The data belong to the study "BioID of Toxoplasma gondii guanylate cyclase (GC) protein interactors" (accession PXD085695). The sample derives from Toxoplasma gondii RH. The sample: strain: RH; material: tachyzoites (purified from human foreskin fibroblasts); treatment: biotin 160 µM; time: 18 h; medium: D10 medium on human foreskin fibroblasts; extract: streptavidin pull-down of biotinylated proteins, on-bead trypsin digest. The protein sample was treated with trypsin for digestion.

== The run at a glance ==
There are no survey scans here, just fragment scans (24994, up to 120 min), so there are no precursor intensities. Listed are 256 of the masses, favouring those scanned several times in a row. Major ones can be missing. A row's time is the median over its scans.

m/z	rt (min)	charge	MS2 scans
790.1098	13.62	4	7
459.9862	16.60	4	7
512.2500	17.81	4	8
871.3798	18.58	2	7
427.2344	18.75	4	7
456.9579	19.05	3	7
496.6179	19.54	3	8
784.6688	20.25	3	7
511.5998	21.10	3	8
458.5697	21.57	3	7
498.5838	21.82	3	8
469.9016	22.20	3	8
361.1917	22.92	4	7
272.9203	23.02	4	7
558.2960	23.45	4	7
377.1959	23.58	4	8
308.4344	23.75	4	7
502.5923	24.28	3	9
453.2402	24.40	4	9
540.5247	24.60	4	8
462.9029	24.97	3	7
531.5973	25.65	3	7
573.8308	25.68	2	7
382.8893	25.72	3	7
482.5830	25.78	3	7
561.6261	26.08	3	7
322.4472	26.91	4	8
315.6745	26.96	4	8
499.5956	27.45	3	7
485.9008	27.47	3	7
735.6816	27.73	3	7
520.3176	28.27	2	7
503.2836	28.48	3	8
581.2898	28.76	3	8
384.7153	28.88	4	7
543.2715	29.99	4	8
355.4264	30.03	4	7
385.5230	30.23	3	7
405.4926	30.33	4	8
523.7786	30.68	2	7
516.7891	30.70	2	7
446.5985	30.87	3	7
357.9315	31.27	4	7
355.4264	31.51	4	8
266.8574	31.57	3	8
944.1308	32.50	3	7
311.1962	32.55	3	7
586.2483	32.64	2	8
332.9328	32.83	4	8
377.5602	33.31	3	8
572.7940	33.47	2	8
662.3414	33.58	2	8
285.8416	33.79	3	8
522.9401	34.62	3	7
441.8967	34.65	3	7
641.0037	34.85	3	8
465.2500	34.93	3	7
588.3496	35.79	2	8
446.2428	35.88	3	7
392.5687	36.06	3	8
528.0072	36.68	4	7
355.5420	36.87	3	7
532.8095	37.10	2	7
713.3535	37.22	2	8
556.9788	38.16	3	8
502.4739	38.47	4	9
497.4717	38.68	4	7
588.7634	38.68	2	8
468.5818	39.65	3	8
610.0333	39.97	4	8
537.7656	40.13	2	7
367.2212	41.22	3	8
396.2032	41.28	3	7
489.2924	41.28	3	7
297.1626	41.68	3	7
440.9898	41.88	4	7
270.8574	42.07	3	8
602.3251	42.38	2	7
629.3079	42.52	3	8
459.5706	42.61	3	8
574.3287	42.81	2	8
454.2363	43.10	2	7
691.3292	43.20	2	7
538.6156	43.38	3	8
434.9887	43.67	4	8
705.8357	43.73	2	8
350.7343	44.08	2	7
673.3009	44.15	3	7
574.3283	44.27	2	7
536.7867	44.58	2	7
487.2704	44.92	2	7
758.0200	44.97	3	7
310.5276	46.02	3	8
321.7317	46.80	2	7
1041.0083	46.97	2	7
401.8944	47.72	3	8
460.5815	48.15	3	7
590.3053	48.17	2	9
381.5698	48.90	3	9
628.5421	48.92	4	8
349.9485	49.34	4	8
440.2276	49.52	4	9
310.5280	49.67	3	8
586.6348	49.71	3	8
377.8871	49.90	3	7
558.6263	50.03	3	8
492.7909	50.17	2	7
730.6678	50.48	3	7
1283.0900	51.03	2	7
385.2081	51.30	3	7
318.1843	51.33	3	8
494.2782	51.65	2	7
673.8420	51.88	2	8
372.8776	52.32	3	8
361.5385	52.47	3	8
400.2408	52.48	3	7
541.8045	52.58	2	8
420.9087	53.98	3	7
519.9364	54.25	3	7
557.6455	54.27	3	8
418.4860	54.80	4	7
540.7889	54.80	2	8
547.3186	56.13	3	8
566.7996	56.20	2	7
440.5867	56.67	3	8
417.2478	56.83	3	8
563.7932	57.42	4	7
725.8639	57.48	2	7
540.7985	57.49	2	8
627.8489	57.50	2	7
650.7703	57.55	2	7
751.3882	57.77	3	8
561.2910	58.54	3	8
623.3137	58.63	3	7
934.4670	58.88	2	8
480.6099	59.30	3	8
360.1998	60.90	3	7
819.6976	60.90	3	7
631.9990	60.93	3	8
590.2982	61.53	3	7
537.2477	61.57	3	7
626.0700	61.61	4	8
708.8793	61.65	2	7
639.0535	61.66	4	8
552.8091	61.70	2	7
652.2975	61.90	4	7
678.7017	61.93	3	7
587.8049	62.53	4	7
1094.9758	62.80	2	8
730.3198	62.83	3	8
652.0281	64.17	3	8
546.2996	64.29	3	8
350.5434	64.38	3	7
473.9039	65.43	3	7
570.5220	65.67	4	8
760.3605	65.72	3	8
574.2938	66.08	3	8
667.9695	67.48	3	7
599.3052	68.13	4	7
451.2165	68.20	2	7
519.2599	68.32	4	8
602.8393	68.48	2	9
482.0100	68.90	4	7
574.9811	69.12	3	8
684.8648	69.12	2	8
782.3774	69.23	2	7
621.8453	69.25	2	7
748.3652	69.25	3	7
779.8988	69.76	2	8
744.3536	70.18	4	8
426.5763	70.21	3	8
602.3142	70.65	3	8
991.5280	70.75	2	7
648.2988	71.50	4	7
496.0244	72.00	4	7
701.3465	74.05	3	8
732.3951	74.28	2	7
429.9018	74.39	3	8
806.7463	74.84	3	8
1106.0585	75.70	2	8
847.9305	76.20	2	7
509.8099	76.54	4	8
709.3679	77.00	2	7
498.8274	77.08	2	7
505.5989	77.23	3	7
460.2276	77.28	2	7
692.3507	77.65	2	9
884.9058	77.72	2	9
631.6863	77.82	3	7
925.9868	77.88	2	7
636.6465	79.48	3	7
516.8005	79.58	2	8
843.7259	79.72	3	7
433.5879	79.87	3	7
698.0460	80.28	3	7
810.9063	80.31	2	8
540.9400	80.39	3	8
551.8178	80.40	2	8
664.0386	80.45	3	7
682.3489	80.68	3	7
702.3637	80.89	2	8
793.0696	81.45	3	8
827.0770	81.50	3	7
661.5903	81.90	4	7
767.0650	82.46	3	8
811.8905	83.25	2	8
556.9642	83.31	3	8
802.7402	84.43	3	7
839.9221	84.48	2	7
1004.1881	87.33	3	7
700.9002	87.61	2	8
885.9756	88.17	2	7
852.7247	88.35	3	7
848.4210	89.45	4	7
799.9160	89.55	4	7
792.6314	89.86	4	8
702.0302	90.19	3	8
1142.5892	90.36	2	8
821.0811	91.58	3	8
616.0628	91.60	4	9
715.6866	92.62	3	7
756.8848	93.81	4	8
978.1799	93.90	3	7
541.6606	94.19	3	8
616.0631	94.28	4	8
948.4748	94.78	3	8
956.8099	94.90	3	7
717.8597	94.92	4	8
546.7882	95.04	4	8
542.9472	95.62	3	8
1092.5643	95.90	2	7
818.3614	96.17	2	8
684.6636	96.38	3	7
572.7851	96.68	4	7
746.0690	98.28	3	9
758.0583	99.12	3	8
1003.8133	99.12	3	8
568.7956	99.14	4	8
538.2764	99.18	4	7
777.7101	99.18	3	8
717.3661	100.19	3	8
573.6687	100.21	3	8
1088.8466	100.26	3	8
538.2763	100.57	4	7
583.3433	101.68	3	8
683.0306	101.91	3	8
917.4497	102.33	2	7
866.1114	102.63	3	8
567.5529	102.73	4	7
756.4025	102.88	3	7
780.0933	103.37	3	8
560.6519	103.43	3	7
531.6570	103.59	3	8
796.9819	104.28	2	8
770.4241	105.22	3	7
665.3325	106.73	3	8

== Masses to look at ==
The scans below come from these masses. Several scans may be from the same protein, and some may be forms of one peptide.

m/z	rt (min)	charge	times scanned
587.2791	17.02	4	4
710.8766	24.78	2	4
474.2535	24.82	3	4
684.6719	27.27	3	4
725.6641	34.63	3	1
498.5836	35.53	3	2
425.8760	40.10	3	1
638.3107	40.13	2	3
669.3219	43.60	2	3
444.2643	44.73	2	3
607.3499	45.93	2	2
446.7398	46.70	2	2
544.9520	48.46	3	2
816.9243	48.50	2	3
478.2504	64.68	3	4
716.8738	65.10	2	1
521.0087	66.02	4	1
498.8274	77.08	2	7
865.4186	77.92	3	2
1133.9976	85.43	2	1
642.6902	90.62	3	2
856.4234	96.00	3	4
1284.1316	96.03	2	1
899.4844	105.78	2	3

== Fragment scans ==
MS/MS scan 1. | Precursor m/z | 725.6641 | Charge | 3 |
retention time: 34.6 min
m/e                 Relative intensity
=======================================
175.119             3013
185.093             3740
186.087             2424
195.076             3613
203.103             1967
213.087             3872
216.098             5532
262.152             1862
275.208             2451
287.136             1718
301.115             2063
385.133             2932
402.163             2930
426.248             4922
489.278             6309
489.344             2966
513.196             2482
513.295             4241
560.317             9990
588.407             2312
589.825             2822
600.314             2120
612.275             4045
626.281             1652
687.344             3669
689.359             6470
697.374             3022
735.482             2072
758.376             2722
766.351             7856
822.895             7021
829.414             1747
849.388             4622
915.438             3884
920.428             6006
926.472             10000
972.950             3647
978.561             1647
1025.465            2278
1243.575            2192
Interpretation: ETDGQLGREGPDAC[Carbamidomethyl]EAGAVSR [0.99]
Peaks accounted for: 175.12: y1, 186.09: GQ internal, 203.10: a2, 213.09: b2-H2O, 262.15: y2, 301.12: DGQ internal, 385.13: b4-H2O, 402.16: TDGQ internal, 489.28: y5, 513.20: b5-H2O, 560.32: y6, 626.28: b6-H2O, 689.36: y7, 766.35: y15^2, 822.90: y16^2, 849.39: y8, 915.44: y18^2, 920.43: y9, 972.95: y19^2, 1025.47: b10-H2O

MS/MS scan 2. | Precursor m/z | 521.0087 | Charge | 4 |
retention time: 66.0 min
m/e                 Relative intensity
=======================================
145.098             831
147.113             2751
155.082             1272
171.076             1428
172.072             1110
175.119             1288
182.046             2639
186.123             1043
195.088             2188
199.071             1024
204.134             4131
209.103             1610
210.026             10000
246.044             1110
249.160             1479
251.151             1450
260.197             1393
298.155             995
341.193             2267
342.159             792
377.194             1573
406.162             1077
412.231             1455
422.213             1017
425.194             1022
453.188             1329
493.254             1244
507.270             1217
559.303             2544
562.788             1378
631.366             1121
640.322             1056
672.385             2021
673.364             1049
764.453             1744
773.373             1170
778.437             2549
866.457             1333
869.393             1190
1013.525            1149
Interpretation: GNIHAFNDAQFGHLFAHGK [0.99]
Peaks accounted for: 147.11: y1, 172.07: b2, 186.12: y2-H2O, 204.13: y2, 341.19: y3, 342.16: FGH internal, 412.23: y4, 422.21: b4, 493.25: b5, 507.27: y9^2, 559.30: y5, 562.79: y10-NH3^2, 640.32: b6, 672.39: y6, 866.46: y8, 869.39: b8, 1013.53: y9

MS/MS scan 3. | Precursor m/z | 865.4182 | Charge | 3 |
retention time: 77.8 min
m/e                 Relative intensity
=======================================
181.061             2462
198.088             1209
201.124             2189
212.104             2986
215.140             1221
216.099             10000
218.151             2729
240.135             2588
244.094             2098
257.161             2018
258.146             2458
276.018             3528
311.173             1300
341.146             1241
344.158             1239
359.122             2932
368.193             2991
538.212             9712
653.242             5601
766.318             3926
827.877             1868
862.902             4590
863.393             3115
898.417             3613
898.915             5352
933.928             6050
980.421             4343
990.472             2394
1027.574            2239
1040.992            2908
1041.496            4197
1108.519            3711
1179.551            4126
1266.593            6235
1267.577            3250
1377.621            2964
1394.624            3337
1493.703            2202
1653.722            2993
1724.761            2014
Interpretation: GLSQQTLAAAC[Carbamidomethyl]VQSAKDVLDC[Carbamidomethyl]C[Carbamidomethyl]AK [0.99]
Peaks accounted for: 198.09: SQ-H2O internal, 201.12: y2-NH3, 215.14: TL internal, 216.10: SQ internal, 218.15: y2, 240.14: b3-H2O, 258.15: b3, 344.16: SQQ internal, 368.19: b4-H2O, 538.21: y4, 653.24: y5, 766.32: y6, 862.90: y15^2, 898.42: y16^2, 898.92: y16^2 13C, 933.93: y17^2, 980.42: y8, 990.47: y18^2, 1040.99: y19^2, 1041.50: y19^2 13C, 1108.52: y9, 1179.55: y10, 1266.59: y11, 1377.62: y12-NH3, 1394.62: y12, 1493.70: y13, 1653.72: y14, 1724.76: y15

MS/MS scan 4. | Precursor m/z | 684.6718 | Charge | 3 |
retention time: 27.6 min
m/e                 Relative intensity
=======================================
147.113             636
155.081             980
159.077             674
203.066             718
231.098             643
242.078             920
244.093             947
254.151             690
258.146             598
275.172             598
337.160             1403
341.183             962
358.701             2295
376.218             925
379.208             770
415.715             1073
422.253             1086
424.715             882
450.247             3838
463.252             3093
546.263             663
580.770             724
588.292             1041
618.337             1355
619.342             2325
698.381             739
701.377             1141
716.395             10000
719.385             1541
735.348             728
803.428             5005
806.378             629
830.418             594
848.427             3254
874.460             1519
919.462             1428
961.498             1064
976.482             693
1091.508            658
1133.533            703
Interpretation: IGAHAPATEAGDSASPGVSTQK [0.99]
Peaks accounted for: 147.11: y1, 155.08: PG internal, 159.08: SA internal, 203.07: DS internal, 231.10: TE internal, 244.09: AGD internal, 254.15: PGV internal, 258.15: y2-NH3, 275.17: y2, 337.16: GAHA internal, 341.18: APAT internal, 358.70: y7^2, 376.22: y3, 379.21: b4, 415.72: b9-H2O^2, 422.25: a5, 424.72: b9^2, 450.25: b5, 463.25: y4, 546.26: b12^2, 580.77: b13-H2O^2, 618.34: b7, 619.34: y6, 698.38: y7-H2O, 701.38: b8-H2O, 716.40: y7, 719.39: b8, 803.43: y8, 830.42: b9-H2O, 848.43: b9, 874.46: y9, 919.46: b10, 961.50: y10, 976.48: b11, 1091.51: b12

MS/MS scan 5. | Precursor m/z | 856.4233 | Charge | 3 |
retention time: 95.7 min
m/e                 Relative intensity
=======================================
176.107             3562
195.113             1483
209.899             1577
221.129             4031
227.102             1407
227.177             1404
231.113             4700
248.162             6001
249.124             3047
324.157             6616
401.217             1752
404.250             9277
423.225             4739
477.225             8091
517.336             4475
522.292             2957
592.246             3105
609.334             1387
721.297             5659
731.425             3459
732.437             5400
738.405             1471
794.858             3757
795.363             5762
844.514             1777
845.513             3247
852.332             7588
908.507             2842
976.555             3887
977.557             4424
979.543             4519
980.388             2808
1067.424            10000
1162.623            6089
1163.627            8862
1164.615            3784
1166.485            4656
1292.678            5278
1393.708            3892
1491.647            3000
Interpretation: IIEEGPVVAAPPEVVSQMEDAAC[Carbamidomethyl]R [0.99]
Peaks accounted for: 227.18: b2, 324.16: PPE internal, 423.23: PPEV internal, 477.23: y4, 522.29: PPEVV internal, 592.25: y5, 721.30: y6, 738.41: b7, 794.86: y14^2, 795.36: y14^2 13C, 852.33: y7, 908.51: b9, 979.54: b10, 980.39: y8, 1067.42: y9, 1166.49: y10, 1491.65: y13

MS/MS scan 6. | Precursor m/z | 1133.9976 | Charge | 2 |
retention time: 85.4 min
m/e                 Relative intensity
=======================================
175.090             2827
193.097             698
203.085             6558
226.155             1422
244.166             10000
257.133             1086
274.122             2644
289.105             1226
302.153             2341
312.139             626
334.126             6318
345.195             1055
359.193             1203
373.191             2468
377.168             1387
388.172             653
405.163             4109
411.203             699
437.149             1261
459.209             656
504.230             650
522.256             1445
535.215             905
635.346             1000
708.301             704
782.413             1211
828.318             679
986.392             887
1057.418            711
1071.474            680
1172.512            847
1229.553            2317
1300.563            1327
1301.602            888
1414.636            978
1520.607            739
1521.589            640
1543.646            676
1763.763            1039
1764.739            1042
Interpretation: MAMAVGYENAGTC[Carbamidomethyl]EFLYDPK [0.99]
Peaks accounted for: 175.09: a2, 203.09: b2, 226.16: y2-H2O, 244.17: y2, 274.12: AMA internal, 302.15: MAV internal, 334.13: b3, 359.19: y3, 373.19: AMAV internal, 377.17: a4, 405.16: b4, 437.15: C[Carbamidomethyl]EF internal, 504.23: b5, 522.26: y4, 635.35: y5, 782.41: y6, 1071.47: y8, 1229.55: y10, 1414.64: y12, 1763.76: y15

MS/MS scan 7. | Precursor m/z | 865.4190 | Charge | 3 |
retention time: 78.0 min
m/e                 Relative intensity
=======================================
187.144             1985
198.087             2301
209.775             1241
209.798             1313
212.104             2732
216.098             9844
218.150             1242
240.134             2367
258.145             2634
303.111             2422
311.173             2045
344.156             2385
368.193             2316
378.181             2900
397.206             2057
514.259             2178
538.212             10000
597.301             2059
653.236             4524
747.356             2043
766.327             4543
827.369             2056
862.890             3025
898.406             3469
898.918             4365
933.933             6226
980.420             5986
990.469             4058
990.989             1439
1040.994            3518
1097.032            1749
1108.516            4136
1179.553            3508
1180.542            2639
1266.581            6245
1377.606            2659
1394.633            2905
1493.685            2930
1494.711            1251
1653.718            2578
The same precursor as scan 3 and at about the same time. The peaks in common include scan 3's y12, y13, y14, y15^2, y16^2, y17^2, y18^2 and y19^2.
Interpretation: GLSQQTLAAAC[Carbamidomethyl]VQSAKDVLDC[Carbamidomethyl]C[Carbamidomethyl]AK [0.99]
Peaks accounted for: 198.09: SQ-H2O internal, 216.10: SQ internal, 218.15: y2, 240.13: b3-H2O, 258.15: b3, 303.11: AAC[Carbamidomethyl] internal, 344.16: SQQ internal, 368.19: b4-H2O, 378.18: y3, 514.26: b5, 538.21: y4, 597.30: b6-H2O, 653.24: y5, 747.36: y13^2, 766.33: y6, 827.37: y14^2, 862.89: y15^2, 898.41: y16^2, 933.93: y17^2, 980.42: y8, 990.47: y18^2, 1040.99: y19^2, 1108.52: y9, 1179.55: y10, 1180.54: b22-NH3^2, 1266.58: y11, 1377.61: y12-NH3, 1394.63: y12, 1493.69: y13, 1653.72: y14

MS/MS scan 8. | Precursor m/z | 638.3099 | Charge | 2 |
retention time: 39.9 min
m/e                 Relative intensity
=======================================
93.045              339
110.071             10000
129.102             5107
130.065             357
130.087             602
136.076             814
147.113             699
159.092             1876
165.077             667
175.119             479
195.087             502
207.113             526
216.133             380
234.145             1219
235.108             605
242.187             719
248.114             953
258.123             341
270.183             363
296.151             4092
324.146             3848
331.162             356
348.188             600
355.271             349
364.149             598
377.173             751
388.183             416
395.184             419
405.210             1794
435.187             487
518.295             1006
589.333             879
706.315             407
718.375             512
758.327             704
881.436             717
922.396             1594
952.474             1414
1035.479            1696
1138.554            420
Interpretation: HWAYEALGNSK [0.99]
Peaks accounted for: 110.07: immonium H, 129.10: y1-H2O, 130.09: y1-NH3, 136.08: immonium Y, 147.11: y1, 159.09: immonium W, 207.11: AY-CO internal, 216.13: y2-H2O, 234.15: y2, 235.11: AY internal, 258.12: WA internal, 296.15: a2, 324.15: b2, 331.16: y3-NH3, 348.19: y3, 364.15: AYE internal, 377.17: b3-H2O, 388.18: y4-NH3, 395.18: b3, 405.21: y4, 435.19: AYEA internal, 518.30: y5, 589.33: y6, 718.38: y7, 758.33: b6, 881.44: y8, 952.47: y9, 1138.55: y10

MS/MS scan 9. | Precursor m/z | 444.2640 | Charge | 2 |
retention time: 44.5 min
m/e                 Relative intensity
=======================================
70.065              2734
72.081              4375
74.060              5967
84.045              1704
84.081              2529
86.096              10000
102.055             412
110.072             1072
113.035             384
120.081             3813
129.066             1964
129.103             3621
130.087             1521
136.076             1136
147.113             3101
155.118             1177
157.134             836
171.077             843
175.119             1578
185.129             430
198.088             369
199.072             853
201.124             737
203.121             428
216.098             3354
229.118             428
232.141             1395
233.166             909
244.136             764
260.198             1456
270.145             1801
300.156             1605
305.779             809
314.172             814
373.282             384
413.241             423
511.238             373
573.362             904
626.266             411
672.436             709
Interpretation: TNVEALIK [0.99]
Peaks accounted for: 72.08: immonium V, 74.06: a1, 84.05: immonium E-H2O, 84.08: immonium K-NH3, 86.10: immonium L/I, 102.06: immonium E, 129.10: y1-H2O, 130.09: y1-NH3, 147.11: y1, 157.13: AL-CO internal, 185.13: AL internal, 198.09: b2-H2O, 199.07: b2-NH3, 201.12: VE-CO internal, 216.10: b2, 229.12: VE internal, 260.20: y2, 300.16: VEA internal, 314.17: EAL internal, 373.28: y3, 413.24: VEAL internal, 573.36: y5, 672.44: y6

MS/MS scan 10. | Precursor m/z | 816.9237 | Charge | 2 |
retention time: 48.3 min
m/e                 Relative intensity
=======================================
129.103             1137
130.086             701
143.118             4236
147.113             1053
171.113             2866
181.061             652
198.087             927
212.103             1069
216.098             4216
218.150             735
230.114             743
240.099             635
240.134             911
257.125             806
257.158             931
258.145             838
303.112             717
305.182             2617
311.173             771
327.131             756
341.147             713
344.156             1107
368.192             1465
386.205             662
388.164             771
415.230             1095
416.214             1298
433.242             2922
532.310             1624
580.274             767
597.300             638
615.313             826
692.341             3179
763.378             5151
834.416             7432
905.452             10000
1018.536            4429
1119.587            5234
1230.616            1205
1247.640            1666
Relative to scan 3, this peptide measures about 961.40 Da lighter. Shared peaks include that scan's b3 and y2. Shifted by that mass: that scan's y13 to 532.31 (y5 here), y15 to 763.38 (y7 here).
Interpretation: GLSQQTLAAAC[Carbamidomethyl]VQSAK [0.99]
Peaks accounted for: 129.10: y1-H2O, 130.09: y1-NH3, 143.12: a2, 147.11: y1, 171.11: b2, 198.09: SQ-H2O internal, 212.10: QT-H2O internal, 216.10: SQ internal, 218.15: y2, 230.11: QT internal, 240.13: b3-H2O, 257.13: QQ internal, 258.15: b3, 303.11: AAC[Carbamidomethyl] internal, 305.18: y3, 344.16: SQQ internal, 368.19: b4-H2O, 386.21: b4, 388.16: C[Carbamidomethyl]VQ internal, 415.23: y4-H2O, 416.21: y4-NH3, 433.24: y4, 532.31: y5, 597.30: b6-H2O, 615.31: b6, 692.34: y6, 763.38: y7, 834.42: y8, 905.45: y9, 1018.54: y10, 1119.59: y11, 1230.62: y12-NH3, 1247.64: y12

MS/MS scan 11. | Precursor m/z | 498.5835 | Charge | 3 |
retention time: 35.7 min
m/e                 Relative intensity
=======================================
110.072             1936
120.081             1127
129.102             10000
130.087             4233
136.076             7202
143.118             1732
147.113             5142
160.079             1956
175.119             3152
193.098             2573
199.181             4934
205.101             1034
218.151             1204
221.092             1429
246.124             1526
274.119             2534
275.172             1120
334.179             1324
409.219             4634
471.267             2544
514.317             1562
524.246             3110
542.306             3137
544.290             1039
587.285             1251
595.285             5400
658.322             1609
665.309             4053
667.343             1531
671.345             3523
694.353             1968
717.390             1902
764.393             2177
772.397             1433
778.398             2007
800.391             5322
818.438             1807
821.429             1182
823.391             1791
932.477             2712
Interpretation: RVTNAEEVADAYR [0.99]
Peaks accounted for: 120.08: b2-NH3^2, 136.08: immonium Y, 175.12: y1, 409.22: y3, 471.27: b4, 524.25: y4, 542.31: b5, 595.29: y5, 671.35: b6, 694.35: y6, 772.40: a7, 800.39: b7, 823.39: y7
Looks chimeric with: ILGYINTGKQEGAK (3+, m/z 497.94): 147.11: y1, 218.15: y2, 275.17: y3, 717.39: y7, 818.44: y8, 932.48: y9

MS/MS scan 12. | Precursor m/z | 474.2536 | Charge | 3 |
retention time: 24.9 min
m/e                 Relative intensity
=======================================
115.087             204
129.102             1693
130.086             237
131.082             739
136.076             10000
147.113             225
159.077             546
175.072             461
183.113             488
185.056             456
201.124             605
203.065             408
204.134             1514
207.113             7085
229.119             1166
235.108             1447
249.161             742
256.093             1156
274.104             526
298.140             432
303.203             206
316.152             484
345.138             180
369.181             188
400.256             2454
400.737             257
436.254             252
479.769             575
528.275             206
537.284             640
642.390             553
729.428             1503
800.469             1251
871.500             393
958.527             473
Interpretation: AYLDSAASNKPVGK [0.99]
Peaks accounted for: 129.10: y1-H2O, 130.09: y1-NH3, 131.08: SA-CO internal, 136.08: immonium Y, 147.11: y1, 159.08: SA internal, 175.07: DS-CO internal, 185.06: DS-H2O internal, 201.12: LD-CO internal, 203.07: DS internal, 204.13: y2, 207.11: a2, 229.12: LD internal, 235.11: b2, 256.09: DSA-H2O internal, 274.10: DSA internal, 298.14: LDS-H2O internal, 303.20: y3, 316.15: LDS internal, 345.14: DSAA internal, 400.26: y4, 400.74: y8^2, 436.25: y9^2, 479.77: y10^2, 528.28: y11-H2O^2, 537.28: y11^2, 642.39: y6, 729.43: y7, 800.47: y8, 871.50: y9, 958.53: y10

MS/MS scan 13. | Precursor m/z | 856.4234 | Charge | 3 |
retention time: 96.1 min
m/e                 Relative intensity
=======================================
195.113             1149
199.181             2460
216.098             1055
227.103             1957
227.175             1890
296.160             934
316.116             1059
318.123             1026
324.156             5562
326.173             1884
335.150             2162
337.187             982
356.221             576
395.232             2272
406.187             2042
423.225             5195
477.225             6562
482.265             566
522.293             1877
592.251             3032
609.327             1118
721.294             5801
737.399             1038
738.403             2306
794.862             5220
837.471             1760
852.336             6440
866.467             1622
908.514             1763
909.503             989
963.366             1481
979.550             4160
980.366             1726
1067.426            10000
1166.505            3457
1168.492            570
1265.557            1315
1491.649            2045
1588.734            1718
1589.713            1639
Same precursor as scan 5 and at about the same time. Shared peaks include scan 5's y4, y5, y6, y7, y9, y10, y13 and y14^2.
Interpretation: IIEEGPVVAAPPEVVSQMEDAAC[Carbamidomethyl]R [0.99]
Peaks accounted for: 195.11: PP internal, 199.18: a2, 216.10: SQ internal, 227.10: PE internal, 227.18: b2, 316.12: EEG internal, 318.12: y2-NH3, 324.16: PPE internal, 326.17: PEV internal, 335.15: y2, 337.19: AAPP internal, 356.22: b3, 406.19: y3, 423.23: PPEV internal, 477.23: y4, 522.29: PPEVV internal, 592.25: y5, 609.33: PPEVVS internal, 721.29: y6, 738.40: b7, 794.86: y14^2, 837.47: b8, 852.34: y7, 908.51: b9, 963.37: y8-NH3, 979.55: b10, 1067.43: y9, 1166.51: y10, 1265.56: y11, 1491.65: y13, 1588.73: y14

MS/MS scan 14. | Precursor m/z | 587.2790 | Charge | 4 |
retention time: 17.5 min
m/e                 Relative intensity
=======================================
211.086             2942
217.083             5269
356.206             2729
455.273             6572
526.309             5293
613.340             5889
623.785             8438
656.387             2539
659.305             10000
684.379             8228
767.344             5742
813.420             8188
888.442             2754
Interpretation: RQAVASAESEAGPGGREDSAGSEK [0.90]
Peaks accounted for: 217.08: ES internal, 356.21: b3, 455.27: b4, 526.31: b5, 613.34: b6, 623.79: y13^2, 656.39: a7, 659.31: y14^2, 684.38: b7, 767.34: y16^2, 813.42: b8

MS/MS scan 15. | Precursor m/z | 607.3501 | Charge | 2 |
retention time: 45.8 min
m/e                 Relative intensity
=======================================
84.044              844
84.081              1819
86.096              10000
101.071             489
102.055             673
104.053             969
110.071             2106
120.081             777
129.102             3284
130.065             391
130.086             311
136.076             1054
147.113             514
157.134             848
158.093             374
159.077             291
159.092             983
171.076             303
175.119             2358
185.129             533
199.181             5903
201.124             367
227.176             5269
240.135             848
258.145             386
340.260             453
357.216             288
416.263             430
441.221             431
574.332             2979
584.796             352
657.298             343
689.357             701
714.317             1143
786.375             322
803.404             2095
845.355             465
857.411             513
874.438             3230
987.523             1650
Interpretation: ILIANN[Deamidated]GTAAVR [0.99]
Peaks accounted for: 86.10: immonium L/I, 157.13: IA-CO internal, 158.09: y1-NH3, 159.08: GT internal, 175.12: y1, 185.13: IA internal, 199.18: a2, 227.18: b2, 340.26: b3, 416.26: y4, 574.33: y6, 689.36: y7, 786.38: y8-NH3, 803.40: y8, 857.41: y9-NH3, 874.44: y9, 987.52: y10

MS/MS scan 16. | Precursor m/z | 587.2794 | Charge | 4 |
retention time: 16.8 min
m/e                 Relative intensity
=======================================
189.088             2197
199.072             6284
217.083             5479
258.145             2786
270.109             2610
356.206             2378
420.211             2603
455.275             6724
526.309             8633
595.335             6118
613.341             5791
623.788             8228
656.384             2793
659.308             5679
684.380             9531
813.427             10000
The same precursor as scan 14. Shared peaks include that scan's b3, b4, b5, b6, b7, b8, y13^2 and y14^2.
Interpretation: RQAVASAESEAGPGGREDSAGSEK [0.90]
Peaks accounted for: 189.09: ES-CO internal, 199.07: ES-H2O internal, 217.08: ES internal, 258.15: y2-H2O, 356.21: b3, 420.21: y4, 455.28: b4, 526.31: b5, 595.34: b6-H2O, 613.34: b6, 623.79: y13^2, 656.38: a7, 659.31: y14^2, 684.38: b7, 813.43: b8

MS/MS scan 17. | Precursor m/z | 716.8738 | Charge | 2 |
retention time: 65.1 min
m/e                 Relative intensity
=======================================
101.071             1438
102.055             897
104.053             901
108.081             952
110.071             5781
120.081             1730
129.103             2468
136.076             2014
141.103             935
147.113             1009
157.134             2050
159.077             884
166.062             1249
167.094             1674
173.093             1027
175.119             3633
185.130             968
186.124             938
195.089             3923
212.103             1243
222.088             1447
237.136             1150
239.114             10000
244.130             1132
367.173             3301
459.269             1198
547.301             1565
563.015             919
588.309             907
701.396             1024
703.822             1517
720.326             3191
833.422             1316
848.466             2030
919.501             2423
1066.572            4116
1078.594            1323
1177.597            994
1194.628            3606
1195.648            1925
Interpretation: THQFAFLEVNAR [0.99]
Peaks accounted for: 101.07: immonium Q, 102.06: immonium E, 110.07: immonium H, 120.08: immonium F, 175.12: y1, 239.11: b2, 367.17: b3, 459.27: y4, 588.31: y5, 701.40: y6, 848.47: y7, 919.50: y8, 1066.57: y9, 1177.60: y10-NH3, 1194.63: y10

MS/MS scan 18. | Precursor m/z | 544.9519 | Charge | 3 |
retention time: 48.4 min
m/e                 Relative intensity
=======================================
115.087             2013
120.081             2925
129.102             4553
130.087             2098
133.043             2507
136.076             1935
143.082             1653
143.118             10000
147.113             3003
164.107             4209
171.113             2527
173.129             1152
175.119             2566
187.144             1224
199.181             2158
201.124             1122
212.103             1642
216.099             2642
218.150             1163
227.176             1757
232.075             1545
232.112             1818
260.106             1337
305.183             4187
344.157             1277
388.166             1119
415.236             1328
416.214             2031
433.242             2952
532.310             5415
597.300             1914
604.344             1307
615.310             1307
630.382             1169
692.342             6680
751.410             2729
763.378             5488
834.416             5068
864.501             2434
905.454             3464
The same neutral mass as scan 10, at another charge and at about the same time. Recurring here: that scan's y2, y3, y4, y5, y6, y7, y8 and y9.
Interpretation: GLSQQTLAAAC[Carbamidomethyl]VQSAK [0.99]
Peaks accounted for: 115.09: AA-CO internal, 129.10: y1-H2O, 130.09: y1-NH3, 133.04: immonium C(cam), 143.08: AA internal, 143.12: a2, 147.11: y1, 171.11: b2, 201.12: y2-NH3, 216.10: SQ internal, 218.15: y2, 232.08: AC[Carbamidomethyl] internal, 232.11: C[Carbamidomethyl]V-CO internal, 260.11: C[Carbamidomethyl]V internal, 305.18: y3, 344.16: SQQ internal, 388.17: C[Carbamidomethyl]VQ internal, 416.21: y4-NH3, 433.24: y4, 532.31: y5, 597.30: b6-H2O, 615.31: b6, 692.34: y6, 763.38: y7, 834.42: y8, 905.45: y9

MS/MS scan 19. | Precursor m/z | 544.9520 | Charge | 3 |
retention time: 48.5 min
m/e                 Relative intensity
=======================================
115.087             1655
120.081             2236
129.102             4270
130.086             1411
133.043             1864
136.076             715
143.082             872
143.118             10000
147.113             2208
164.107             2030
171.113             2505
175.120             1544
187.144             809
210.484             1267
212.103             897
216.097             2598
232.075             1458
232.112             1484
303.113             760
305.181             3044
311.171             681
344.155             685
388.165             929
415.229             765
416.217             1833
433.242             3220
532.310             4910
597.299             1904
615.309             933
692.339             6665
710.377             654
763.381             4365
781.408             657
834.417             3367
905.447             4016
The same precursor as scan 18 and at about the same time. The peaks in common include that scan's y1, y3, y4, y5, y6, y7, y8 and y9.
Interpretation: GLSQQTLAAAC[Carbamidomethyl]VQSAK [0.99]
Peaks accounted for: 115.09: AA-CO internal, 129.10: y1-H2O, 130.09: y1-NH3, 133.04: immonium C(cam), 143.08: AA internal, 143.12: a2, 147.11: y1, 171.11: b2, 216.10: SQ internal, 232.08: AC[Carbamidomethyl] internal, 303.11: AAC[Carbamidomethyl] internal, 305.18: y3, 344.16: SQQ internal, 388.17: C[Carbamidomethyl]VQ internal, 415.23: y4-H2O, 416.22: y4-NH3, 433.24: y4, 532.31: y5, 597.30: b6-H2O, 615.31: b6, 692.34: y6, 710.38: b7-H2O, 763.38: y7, 834.42: y8, 905.45: y9

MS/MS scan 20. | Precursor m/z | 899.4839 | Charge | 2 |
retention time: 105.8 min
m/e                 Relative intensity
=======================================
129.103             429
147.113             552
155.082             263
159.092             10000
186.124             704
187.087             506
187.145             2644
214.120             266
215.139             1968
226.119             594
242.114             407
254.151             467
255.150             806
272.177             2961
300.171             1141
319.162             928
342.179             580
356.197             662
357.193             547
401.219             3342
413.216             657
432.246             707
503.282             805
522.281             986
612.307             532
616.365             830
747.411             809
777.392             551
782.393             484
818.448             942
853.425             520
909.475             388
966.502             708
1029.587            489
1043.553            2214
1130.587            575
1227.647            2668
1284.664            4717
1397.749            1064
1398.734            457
Interpretation: TIWIGPSPQAMLALGDK [0.99]
Peaks accounted for: 129.10: y1-H2O, 147.11: y1, 155.08: GP internal, 159.09: immonium W, 187.15: a2, 215.14: b2, 226.12: PQ internal, 242.11: GPS internal, 272.18: IW-CO internal, 300.17: IW internal, 319.16: y3, 357.19: WIG internal, 401.22: b3, 432.25: y4, 503.28: y5, 522.28: y10^2, 616.37: y6, 747.41: y7, 818.45: y8, 1043.55: y10, 1130.59: y11, 1227.65: y12, 1284.66: y13, 1397.75: y14

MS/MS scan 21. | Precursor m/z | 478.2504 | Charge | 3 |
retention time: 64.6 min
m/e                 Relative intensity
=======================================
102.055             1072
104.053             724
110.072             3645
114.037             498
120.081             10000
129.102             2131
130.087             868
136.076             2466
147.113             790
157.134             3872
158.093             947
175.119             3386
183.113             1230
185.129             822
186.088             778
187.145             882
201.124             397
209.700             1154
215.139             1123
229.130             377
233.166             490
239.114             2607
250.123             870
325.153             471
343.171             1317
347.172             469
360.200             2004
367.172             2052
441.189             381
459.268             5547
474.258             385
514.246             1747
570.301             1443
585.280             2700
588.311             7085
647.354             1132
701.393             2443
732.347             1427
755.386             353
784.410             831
The same neutral mass as scan 17, in a different charge state. The peaks in common include that scan's b2, b3, y1, y4, y5 and y6.
Interpretation: THQFAFLEVNAR [0.99]
Peaks accounted for: 102.06: immonium E, 110.07: immonium H, 120.08: immonium F, 158.09: y1-NH3, 175.12: y1, 186.09: NA internal, 229.13: y2-NH3, 239.11: b2, 343.17: y3-NH3, 347.17: QFA internal, 360.20: y3, 367.17: b3, 459.27: y4, 514.25: b4, 570.30: y5-H2O, 585.28: b5, 588.31: y5, 701.39: y6, 732.35: b6

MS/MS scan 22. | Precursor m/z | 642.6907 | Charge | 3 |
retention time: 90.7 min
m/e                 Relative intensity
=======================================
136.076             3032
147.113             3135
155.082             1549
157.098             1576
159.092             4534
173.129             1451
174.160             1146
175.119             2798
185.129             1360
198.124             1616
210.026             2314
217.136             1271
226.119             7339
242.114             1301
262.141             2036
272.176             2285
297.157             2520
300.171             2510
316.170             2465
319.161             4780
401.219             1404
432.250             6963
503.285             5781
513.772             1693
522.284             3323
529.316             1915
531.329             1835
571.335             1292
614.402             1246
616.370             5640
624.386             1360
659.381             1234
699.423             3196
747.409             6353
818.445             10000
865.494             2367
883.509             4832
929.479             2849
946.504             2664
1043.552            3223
Against scan 20, this peptide measures about 128.10 Da heavier. Shared peaks include that scan's y3, y4, y5, y6, y7, y8, y10 and y10^2. Shifted by that mass: that scan's b3 to 529.32 (b4 here).
Interpretation: KTIWIGPSPQAMLALGDK [0.99]
Peaks accounted for: 147.11: y1, 155.08: GP internal, 159.09: immonium W, 185.13: LA internal, 198.12: PQ-CO internal, 226.12: PQ internal, 242.11: GPS internal, 262.14: y2, 297.16: PQA internal, 300.17: y6-NH3^2, 316.17: AML internal, 319.16: y3, 401.22: y8-NH3^2, 432.25: y4, 503.29: y5, 513.77: y10-NH3^2, 522.28: y10^2, 529.32: b4, 616.37: y6, 624.39: b5-H2O, 699.42: b6, 747.41: y7, 818.45: y8, 865.49: b8-H2O, 883.51: b8, 929.48: y9-NH3, 946.50: y9, 1043.55: y10

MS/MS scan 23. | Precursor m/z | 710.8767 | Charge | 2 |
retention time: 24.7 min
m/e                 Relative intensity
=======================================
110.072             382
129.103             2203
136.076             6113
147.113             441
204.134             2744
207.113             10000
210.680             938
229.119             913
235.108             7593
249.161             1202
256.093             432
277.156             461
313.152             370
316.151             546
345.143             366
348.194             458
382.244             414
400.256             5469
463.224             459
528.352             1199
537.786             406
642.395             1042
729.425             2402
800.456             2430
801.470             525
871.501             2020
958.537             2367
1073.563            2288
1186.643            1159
The same neutral mass as scan 12, at another charge and at about the same time. Shared peaks include scan 12's y1, y2, y4, y6, y7, y8, y9 and y10.
Interpretation: AYLDSAASNKPVGK [0.99]
Peaks accounted for: 129.10: y1-H2O, 136.08: immonium Y, 147.11: y1, 204.13: y2, 207.11: a2, 229.12: LD internal, 235.11: b2, 249.16: YL-CO internal, 277.16: YL internal, 316.15: LDS internal, 345.14: DSAA internal, 348.19: b3, 382.24: y4-H2O, 400.26: y4, 463.22: b4, 528.35: y5, 642.40: y6, 729.43: y7, 800.46: y8, 871.50: y9, 958.54: y10, 1073.56: y11, 1186.64: y12

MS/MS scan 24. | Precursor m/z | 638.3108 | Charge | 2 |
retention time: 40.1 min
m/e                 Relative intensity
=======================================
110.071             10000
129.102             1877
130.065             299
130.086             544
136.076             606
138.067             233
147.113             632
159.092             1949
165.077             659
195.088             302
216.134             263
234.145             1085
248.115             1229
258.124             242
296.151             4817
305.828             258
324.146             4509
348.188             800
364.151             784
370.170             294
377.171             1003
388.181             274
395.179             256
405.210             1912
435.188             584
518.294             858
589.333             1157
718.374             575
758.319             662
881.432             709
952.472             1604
The same precursor as scan 8 and at about the same time. The peaks in common include that scan's y2, y3, y4, y5, y6, y7, y8 and y9.
Interpretation: HWAYEALGNSK [0.99]
Peaks accounted for: 110.07: immonium H, 129.10: y1-H2O, 130.09: y1-NH3, 136.08: immonium Y, 147.11: y1, 159.09: immonium W, 216.13: y2-H2O, 234.15: y2, 258.12: WA internal, 296.15: a2, 324.15: b2, 348.19: y3, 364.15: AYE internal, 377.17: b3-H2O, 388.18: y4-NH3, 395.18: b3, 405.21: y4, 435.19: AYEA internal, 518.29: y5, 589.33: y6, 718.37: y7, 758.32: b6, 881.43: y8, 952.47: y9

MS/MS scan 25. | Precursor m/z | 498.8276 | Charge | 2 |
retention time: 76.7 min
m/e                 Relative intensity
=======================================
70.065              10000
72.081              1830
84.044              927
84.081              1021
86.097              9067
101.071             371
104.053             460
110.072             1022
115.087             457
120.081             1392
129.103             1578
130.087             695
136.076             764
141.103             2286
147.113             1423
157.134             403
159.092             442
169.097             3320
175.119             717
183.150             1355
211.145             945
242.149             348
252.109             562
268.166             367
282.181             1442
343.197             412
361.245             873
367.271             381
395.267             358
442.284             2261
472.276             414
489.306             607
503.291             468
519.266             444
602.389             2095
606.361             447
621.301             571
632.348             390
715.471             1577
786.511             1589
Interpretation: LPAILQTLK [0.99]
Peaks accounted for: 70.07: immonium P, 84.04: immonium Q-NH3, 84.08: immonium K-NH3, 86.10: immonium L/I, 101.07: immonium Q, 129.10: y1-H2O, 130.09: y1-NH3, 141.10: PA-CO internal, 147.11: y1, 169.10: PA internal, 183.15: a2, 211.15: b2, 242.15: LQ internal, 282.18: b3, 343.20: LQT internal, 361.25: y3, 367.27: a4, 395.27: b4, 442.28: y8^2, 472.28: y4-NH3, 489.31: y4, 602.39: y5, 715.47: y6, 786.51: y7

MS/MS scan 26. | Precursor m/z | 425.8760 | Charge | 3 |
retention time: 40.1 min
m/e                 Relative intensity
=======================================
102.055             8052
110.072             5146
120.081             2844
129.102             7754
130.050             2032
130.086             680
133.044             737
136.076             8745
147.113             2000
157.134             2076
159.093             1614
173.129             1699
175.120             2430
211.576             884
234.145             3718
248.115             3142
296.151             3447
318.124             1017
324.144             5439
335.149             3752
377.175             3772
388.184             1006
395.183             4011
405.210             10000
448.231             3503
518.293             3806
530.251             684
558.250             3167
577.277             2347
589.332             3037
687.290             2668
The same neutral mass as scan 24, at another charge and at about the same time. Shared peaks include scan 24's b2, b3, y1, y2, y4, y5 and y6.
Interpretation: HWAYEALGNSK [0.99]
Peaks accounted for: 102.06: immonium E, 110.07: immonium H, 129.10: y1-H2O, 130.09: y1-NH3, 136.08: immonium Y, 147.11: y1, 159.09: immonium W, 234.15: y2, 296.15: a2, 324.14: b2, 377.18: b3-H2O, 388.18: y4-NH3, 395.18: b3, 405.21: y4, 518.29: y5, 530.25: a4, 558.25: b4, 589.33: y6, 687.29: b5

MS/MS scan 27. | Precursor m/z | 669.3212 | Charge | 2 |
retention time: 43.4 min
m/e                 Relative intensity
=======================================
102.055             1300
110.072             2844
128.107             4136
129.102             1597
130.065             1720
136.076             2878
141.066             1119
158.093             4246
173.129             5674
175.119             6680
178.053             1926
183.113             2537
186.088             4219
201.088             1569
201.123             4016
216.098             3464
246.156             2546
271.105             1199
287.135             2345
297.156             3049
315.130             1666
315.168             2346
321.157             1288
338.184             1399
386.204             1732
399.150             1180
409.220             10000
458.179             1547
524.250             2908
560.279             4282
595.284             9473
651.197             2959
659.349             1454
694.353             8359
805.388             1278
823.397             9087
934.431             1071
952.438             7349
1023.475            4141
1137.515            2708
Relative to scan 11, the neutral mass is about 156.10 Da lighter. Shared peaks include scan 11's y1, y3, y4, y5, y6 and y7. Moved by the same mass: scan 11's b4 to 315.17 (b3 here), b5 to 386.20 (b4 here).
Interpretation: VTNAEEVADAYR [0.99]
Peaks accounted for: 102.06: immonium E, 136.08: immonium Y, 158.09: y1-NH3, 173.13: a2, 175.12: y1, 183.11: b2-H2O, 186.09: NA internal, 201.09: AE internal, 201.12: b2, 216.10: TN internal, 287.14: TNA internal, 297.16: b3-H2O, 315.13: NAE internal, 315.17: b3, 321.16: y2-NH3, 338.18: y2, 386.20: b4, 409.22: y3, 524.25: y4, 595.28: y5, 694.35: y6, 805.39: y7-H2O, 823.40: y7, 934.43: y8-H2O, 952.44: y8, 1023.48: y9, 1137.52: y10

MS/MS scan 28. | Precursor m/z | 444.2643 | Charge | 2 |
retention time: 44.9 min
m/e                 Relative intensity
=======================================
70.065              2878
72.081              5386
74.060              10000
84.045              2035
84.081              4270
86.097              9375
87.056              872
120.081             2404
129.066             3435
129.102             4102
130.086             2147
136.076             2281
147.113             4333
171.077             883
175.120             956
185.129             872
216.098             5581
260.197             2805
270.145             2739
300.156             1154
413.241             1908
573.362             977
The same precursor as scan 9 and at about the same time. Recurring here: that scan's b2, y1, y2 and y5.
Interpretation: TNVEALIK [0.95]
Peaks accounted for: 72.08: immonium V, 74.06: a1, 84.05: immonium E-H2O, 84.08: immonium K-NH3, 86.10: immonium L/I, 87.06: immonium N, 129.10: y1-H2O, 130.09: y1-NH3, 147.11: y1, 185.13: AL internal, 216.10: b2, 260.20: y2, 300.16: VEA internal, 413.24: VEAL internal, 573.36: y5

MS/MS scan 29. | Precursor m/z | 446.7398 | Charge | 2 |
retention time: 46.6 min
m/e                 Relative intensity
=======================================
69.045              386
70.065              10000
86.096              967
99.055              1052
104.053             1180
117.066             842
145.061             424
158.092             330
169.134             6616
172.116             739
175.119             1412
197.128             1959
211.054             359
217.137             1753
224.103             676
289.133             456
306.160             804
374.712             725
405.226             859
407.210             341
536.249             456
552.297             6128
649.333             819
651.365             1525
Interpretation: GSPVFVMR [0.99]
Peaks accounted for: 70.07: immonium P, 104.05: immonium M, 117.07: a2, 145.06: b2, 158.09: y1-NH3, 169.13: PV-CO internal, 175.12: y1, 197.13: PV internal, 224.10: b3-H2O, 289.13: y2-NH3, 306.16: y2, 374.71: y6^2, 405.23: y3, 552.30: y4, 651.37: y5

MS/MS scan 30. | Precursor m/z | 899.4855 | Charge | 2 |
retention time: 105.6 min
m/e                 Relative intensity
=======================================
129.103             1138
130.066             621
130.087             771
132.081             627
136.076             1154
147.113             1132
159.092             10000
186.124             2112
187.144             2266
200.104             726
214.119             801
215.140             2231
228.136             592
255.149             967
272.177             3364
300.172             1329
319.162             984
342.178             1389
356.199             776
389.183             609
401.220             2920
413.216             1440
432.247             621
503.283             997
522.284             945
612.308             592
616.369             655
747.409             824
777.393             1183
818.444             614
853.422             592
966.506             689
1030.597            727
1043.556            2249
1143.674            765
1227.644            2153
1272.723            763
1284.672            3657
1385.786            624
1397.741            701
Same precursor as scan 20 and at about the same time. Shared peaks include that scan's y6, y7, y8, y10, y10^2, y12, y13 and y14.
Interpretation: TIWIGPSPQAMLALGDK [0.99]
Peaks accounted for: 129.10: y1-H2O, 130.09: y1-NH3, 147.11: y1, 159.09: immonium W, 187.14: a2, 200.10: QA internal, 215.14: b2, 272.18: IW-CO internal, 300.17: IW internal, 319.16: y3, 401.22: b3, 432.25: y4, 503.28: y5, 522.28: y10^2, 616.37: y6, 747.41: y7, 818.44: y8, 1043.56: y10, 1227.64: y12, 1284.67: y13, 1397.74: y14

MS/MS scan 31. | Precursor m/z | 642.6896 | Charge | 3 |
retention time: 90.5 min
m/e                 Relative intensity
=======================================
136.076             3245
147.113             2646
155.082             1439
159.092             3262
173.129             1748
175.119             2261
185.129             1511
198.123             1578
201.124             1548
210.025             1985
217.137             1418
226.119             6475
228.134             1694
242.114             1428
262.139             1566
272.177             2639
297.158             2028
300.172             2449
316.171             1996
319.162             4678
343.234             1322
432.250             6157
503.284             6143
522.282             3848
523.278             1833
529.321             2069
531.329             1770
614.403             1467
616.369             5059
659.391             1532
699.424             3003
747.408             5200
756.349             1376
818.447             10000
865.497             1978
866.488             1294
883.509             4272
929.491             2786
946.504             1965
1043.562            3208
The same precursor as scan 22 and at about the same time. The peaks in common include scan 22's y4, y5, y6, y7, y8, y9, y10 and y10^2.
Interpretation: KTIWIGPSPQAMLALGDK [0.99]
Peaks accounted for: 147.11: y1, 155.08: GP internal, 159.09: immonium W, 185.13: LA internal, 198.12: PQ-CO internal, 226.12: PQ internal, 242.11: GPS internal, 262.14: y2, 297.16: PQA internal, 300.17: y6-NH3^2, 316.17: AML internal, 319.16: y3, 343.23: b3, 432.25: y4, 503.28: y5, 522.28: y10^2, 529.32: b4, 616.37: y6, 699.42: b6, 747.41: y7, 818.45: y8, 865.50: b8-H2O, 866.49: b8-NH3, 883.51: b8, 929.49: y9-NH3, 946.50: y9, 1043.56: y10

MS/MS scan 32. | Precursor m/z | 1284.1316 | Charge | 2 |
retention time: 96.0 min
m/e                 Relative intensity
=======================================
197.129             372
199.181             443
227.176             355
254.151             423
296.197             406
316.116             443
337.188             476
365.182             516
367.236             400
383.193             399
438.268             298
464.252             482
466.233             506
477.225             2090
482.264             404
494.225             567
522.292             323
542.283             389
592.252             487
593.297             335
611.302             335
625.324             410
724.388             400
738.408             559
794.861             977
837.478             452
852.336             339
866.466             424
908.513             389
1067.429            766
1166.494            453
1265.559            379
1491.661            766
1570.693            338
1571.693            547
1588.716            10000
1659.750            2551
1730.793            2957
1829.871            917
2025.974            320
Same neutral mass as scan 13, in a different charge state and at about the same time. Shared peaks include scan 13's y5, y7, y9, y10, y11, y13, y14 and y14^2.
Interpretation: IIEEGPVVAAPPEVVSQMEDAAC[Carbamidomethyl]R [0.99]
Peaks accounted for: 197.13: PV internal, 199.18: a2, 227.18: b2, 254.15: GPV internal, 296.20: PVV internal, 316.12: EEG internal, 337.19: AAPP internal, 367.24: PVVA internal, 383.19: EGPV internal, 477.23: y4, 522.29: PPEVV internal, 542.28: b5, 592.25: y5, 738.41: b7, 794.86: y14^2, 837.48: b8, 852.34: y7, 908.51: b9, 1067.43: y9, 1166.49: y10, 1265.56: y11, 1491.66: y13, 1570.69: y14-H2O, 1571.69: y14-NH3, 1588.72: y14, 1659.75: y15, 1730.79: y16, 1829.87: y17, 2025.97: y19

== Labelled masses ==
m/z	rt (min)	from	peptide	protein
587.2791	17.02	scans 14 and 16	RQAVASAESEAGPGGREDSAGSEK	Acetyl-coA carboxylase (V4YZX5)
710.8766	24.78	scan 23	AYLDSAASNKPVGK	Acetyl-coA carboxylase (V4YZX5)
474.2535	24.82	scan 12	AYLDSAASNKPVGK	Acetyl-coA carboxylase (V4YZX5)
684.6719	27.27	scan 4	IGAHAPATEAGDSASPGVSTQK	Acetyl-coA carboxylase (V4YZX5)
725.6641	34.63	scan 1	ETDGQLGREGPDAC[Carbamidomethyl]EAGAVSR	Acetyl-coA carboxylase (V4YZX5)
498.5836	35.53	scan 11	RVTNAEEVADAYR	Acetyl-coA carboxylase (V4YZX5)
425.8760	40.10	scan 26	HWAYEALGNSK	Acetyl-coA carboxylase (V4YZX5)
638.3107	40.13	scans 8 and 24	HWAYEALGNSK	Acetyl-coA carboxylase (V4YZX5)
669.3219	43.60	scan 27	VTNAEEVADAYR	Acetyl-coA carboxylase (V4YZX5)
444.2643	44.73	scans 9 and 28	TNVEALIK	Acetyl-coA carboxylase (V4YZX5)
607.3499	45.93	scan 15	ILIANN[Deamidated]GTAAVR	Acetyl-coA carboxylase (V4YZX5)
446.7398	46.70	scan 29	GSPVFVMR	Acetyl-coA carboxylase (V4YZX5)
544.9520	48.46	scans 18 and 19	GLSQQTLAAAC[Carbamidomethyl]VQSAK	Acetyl-coA carboxylase (V4YZX5)
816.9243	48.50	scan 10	GLSQQTLAAAC[Carbamidomethyl]VQSAK	Acetyl-coA carboxylase (V4YZX5)
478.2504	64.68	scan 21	THQFAFLEVNAR	Acetyl-coA carboxylase (V4YZX5)
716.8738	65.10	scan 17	THQFAFLEVNAR	Acetyl-coA carboxylase (V4YZX5)
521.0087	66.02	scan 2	GNIHAFNDAQFGHLFAHGK	Acetyl-coA carboxylase (V4YZX5)
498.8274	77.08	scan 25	LPAILQTLK	Acetyl-coA carboxylase (V4YZX5)
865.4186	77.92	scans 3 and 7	GLSQQTLAAAC[Carbamidomethyl]VQSAKDVLDC[Carbamidomethyl]C[Carbamidomethyl]AK	Acetyl-coA carboxylase (V4YZX5)
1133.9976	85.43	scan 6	MAMAVGYENAGTC[Carbamidomethyl]EFLYDPK	Acetyl-coA carboxylase (V4YZX5)
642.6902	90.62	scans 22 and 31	KTIWIGPSPQAMLALGDK	Acetyl-coA carboxylase (V4YZX5)
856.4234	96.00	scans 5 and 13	IIEEGPVVAAPPEVVSQMEDAAC[Carbamidomethyl]R	Acetyl-coA carboxylase (V4YZX5)
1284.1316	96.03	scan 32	IIEEGPVVAAPPEVVSQMEDAAC[Carbamidomethyl]R	Acetyl-coA carboxylase (V4YZX5)
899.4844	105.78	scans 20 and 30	TIWIGPSPQAMLALGDK	Acetyl-coA carboxylase (V4YZX5)

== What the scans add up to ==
- Scans 1, 2, 3, 4, 5, 6, 7, 8, 9, 10, 11, 12, 13, 14, 15, 16, 17, 18, 19, 20, 21, 22, 23, 24, 25, 26, 27, 28, 29, 30, 31 and 32: 19 peptides of Acetyl-coA carboxylase (BN1205_071180, V4YZX5). These scans cover residues 10-31, 43-66, 120-140, 202-213, 220-230, 299-307, 309-326, 360-383, 403-415, 423-430, 467-522, 559-572, 616-634 and 658-665 of its 3400 residues.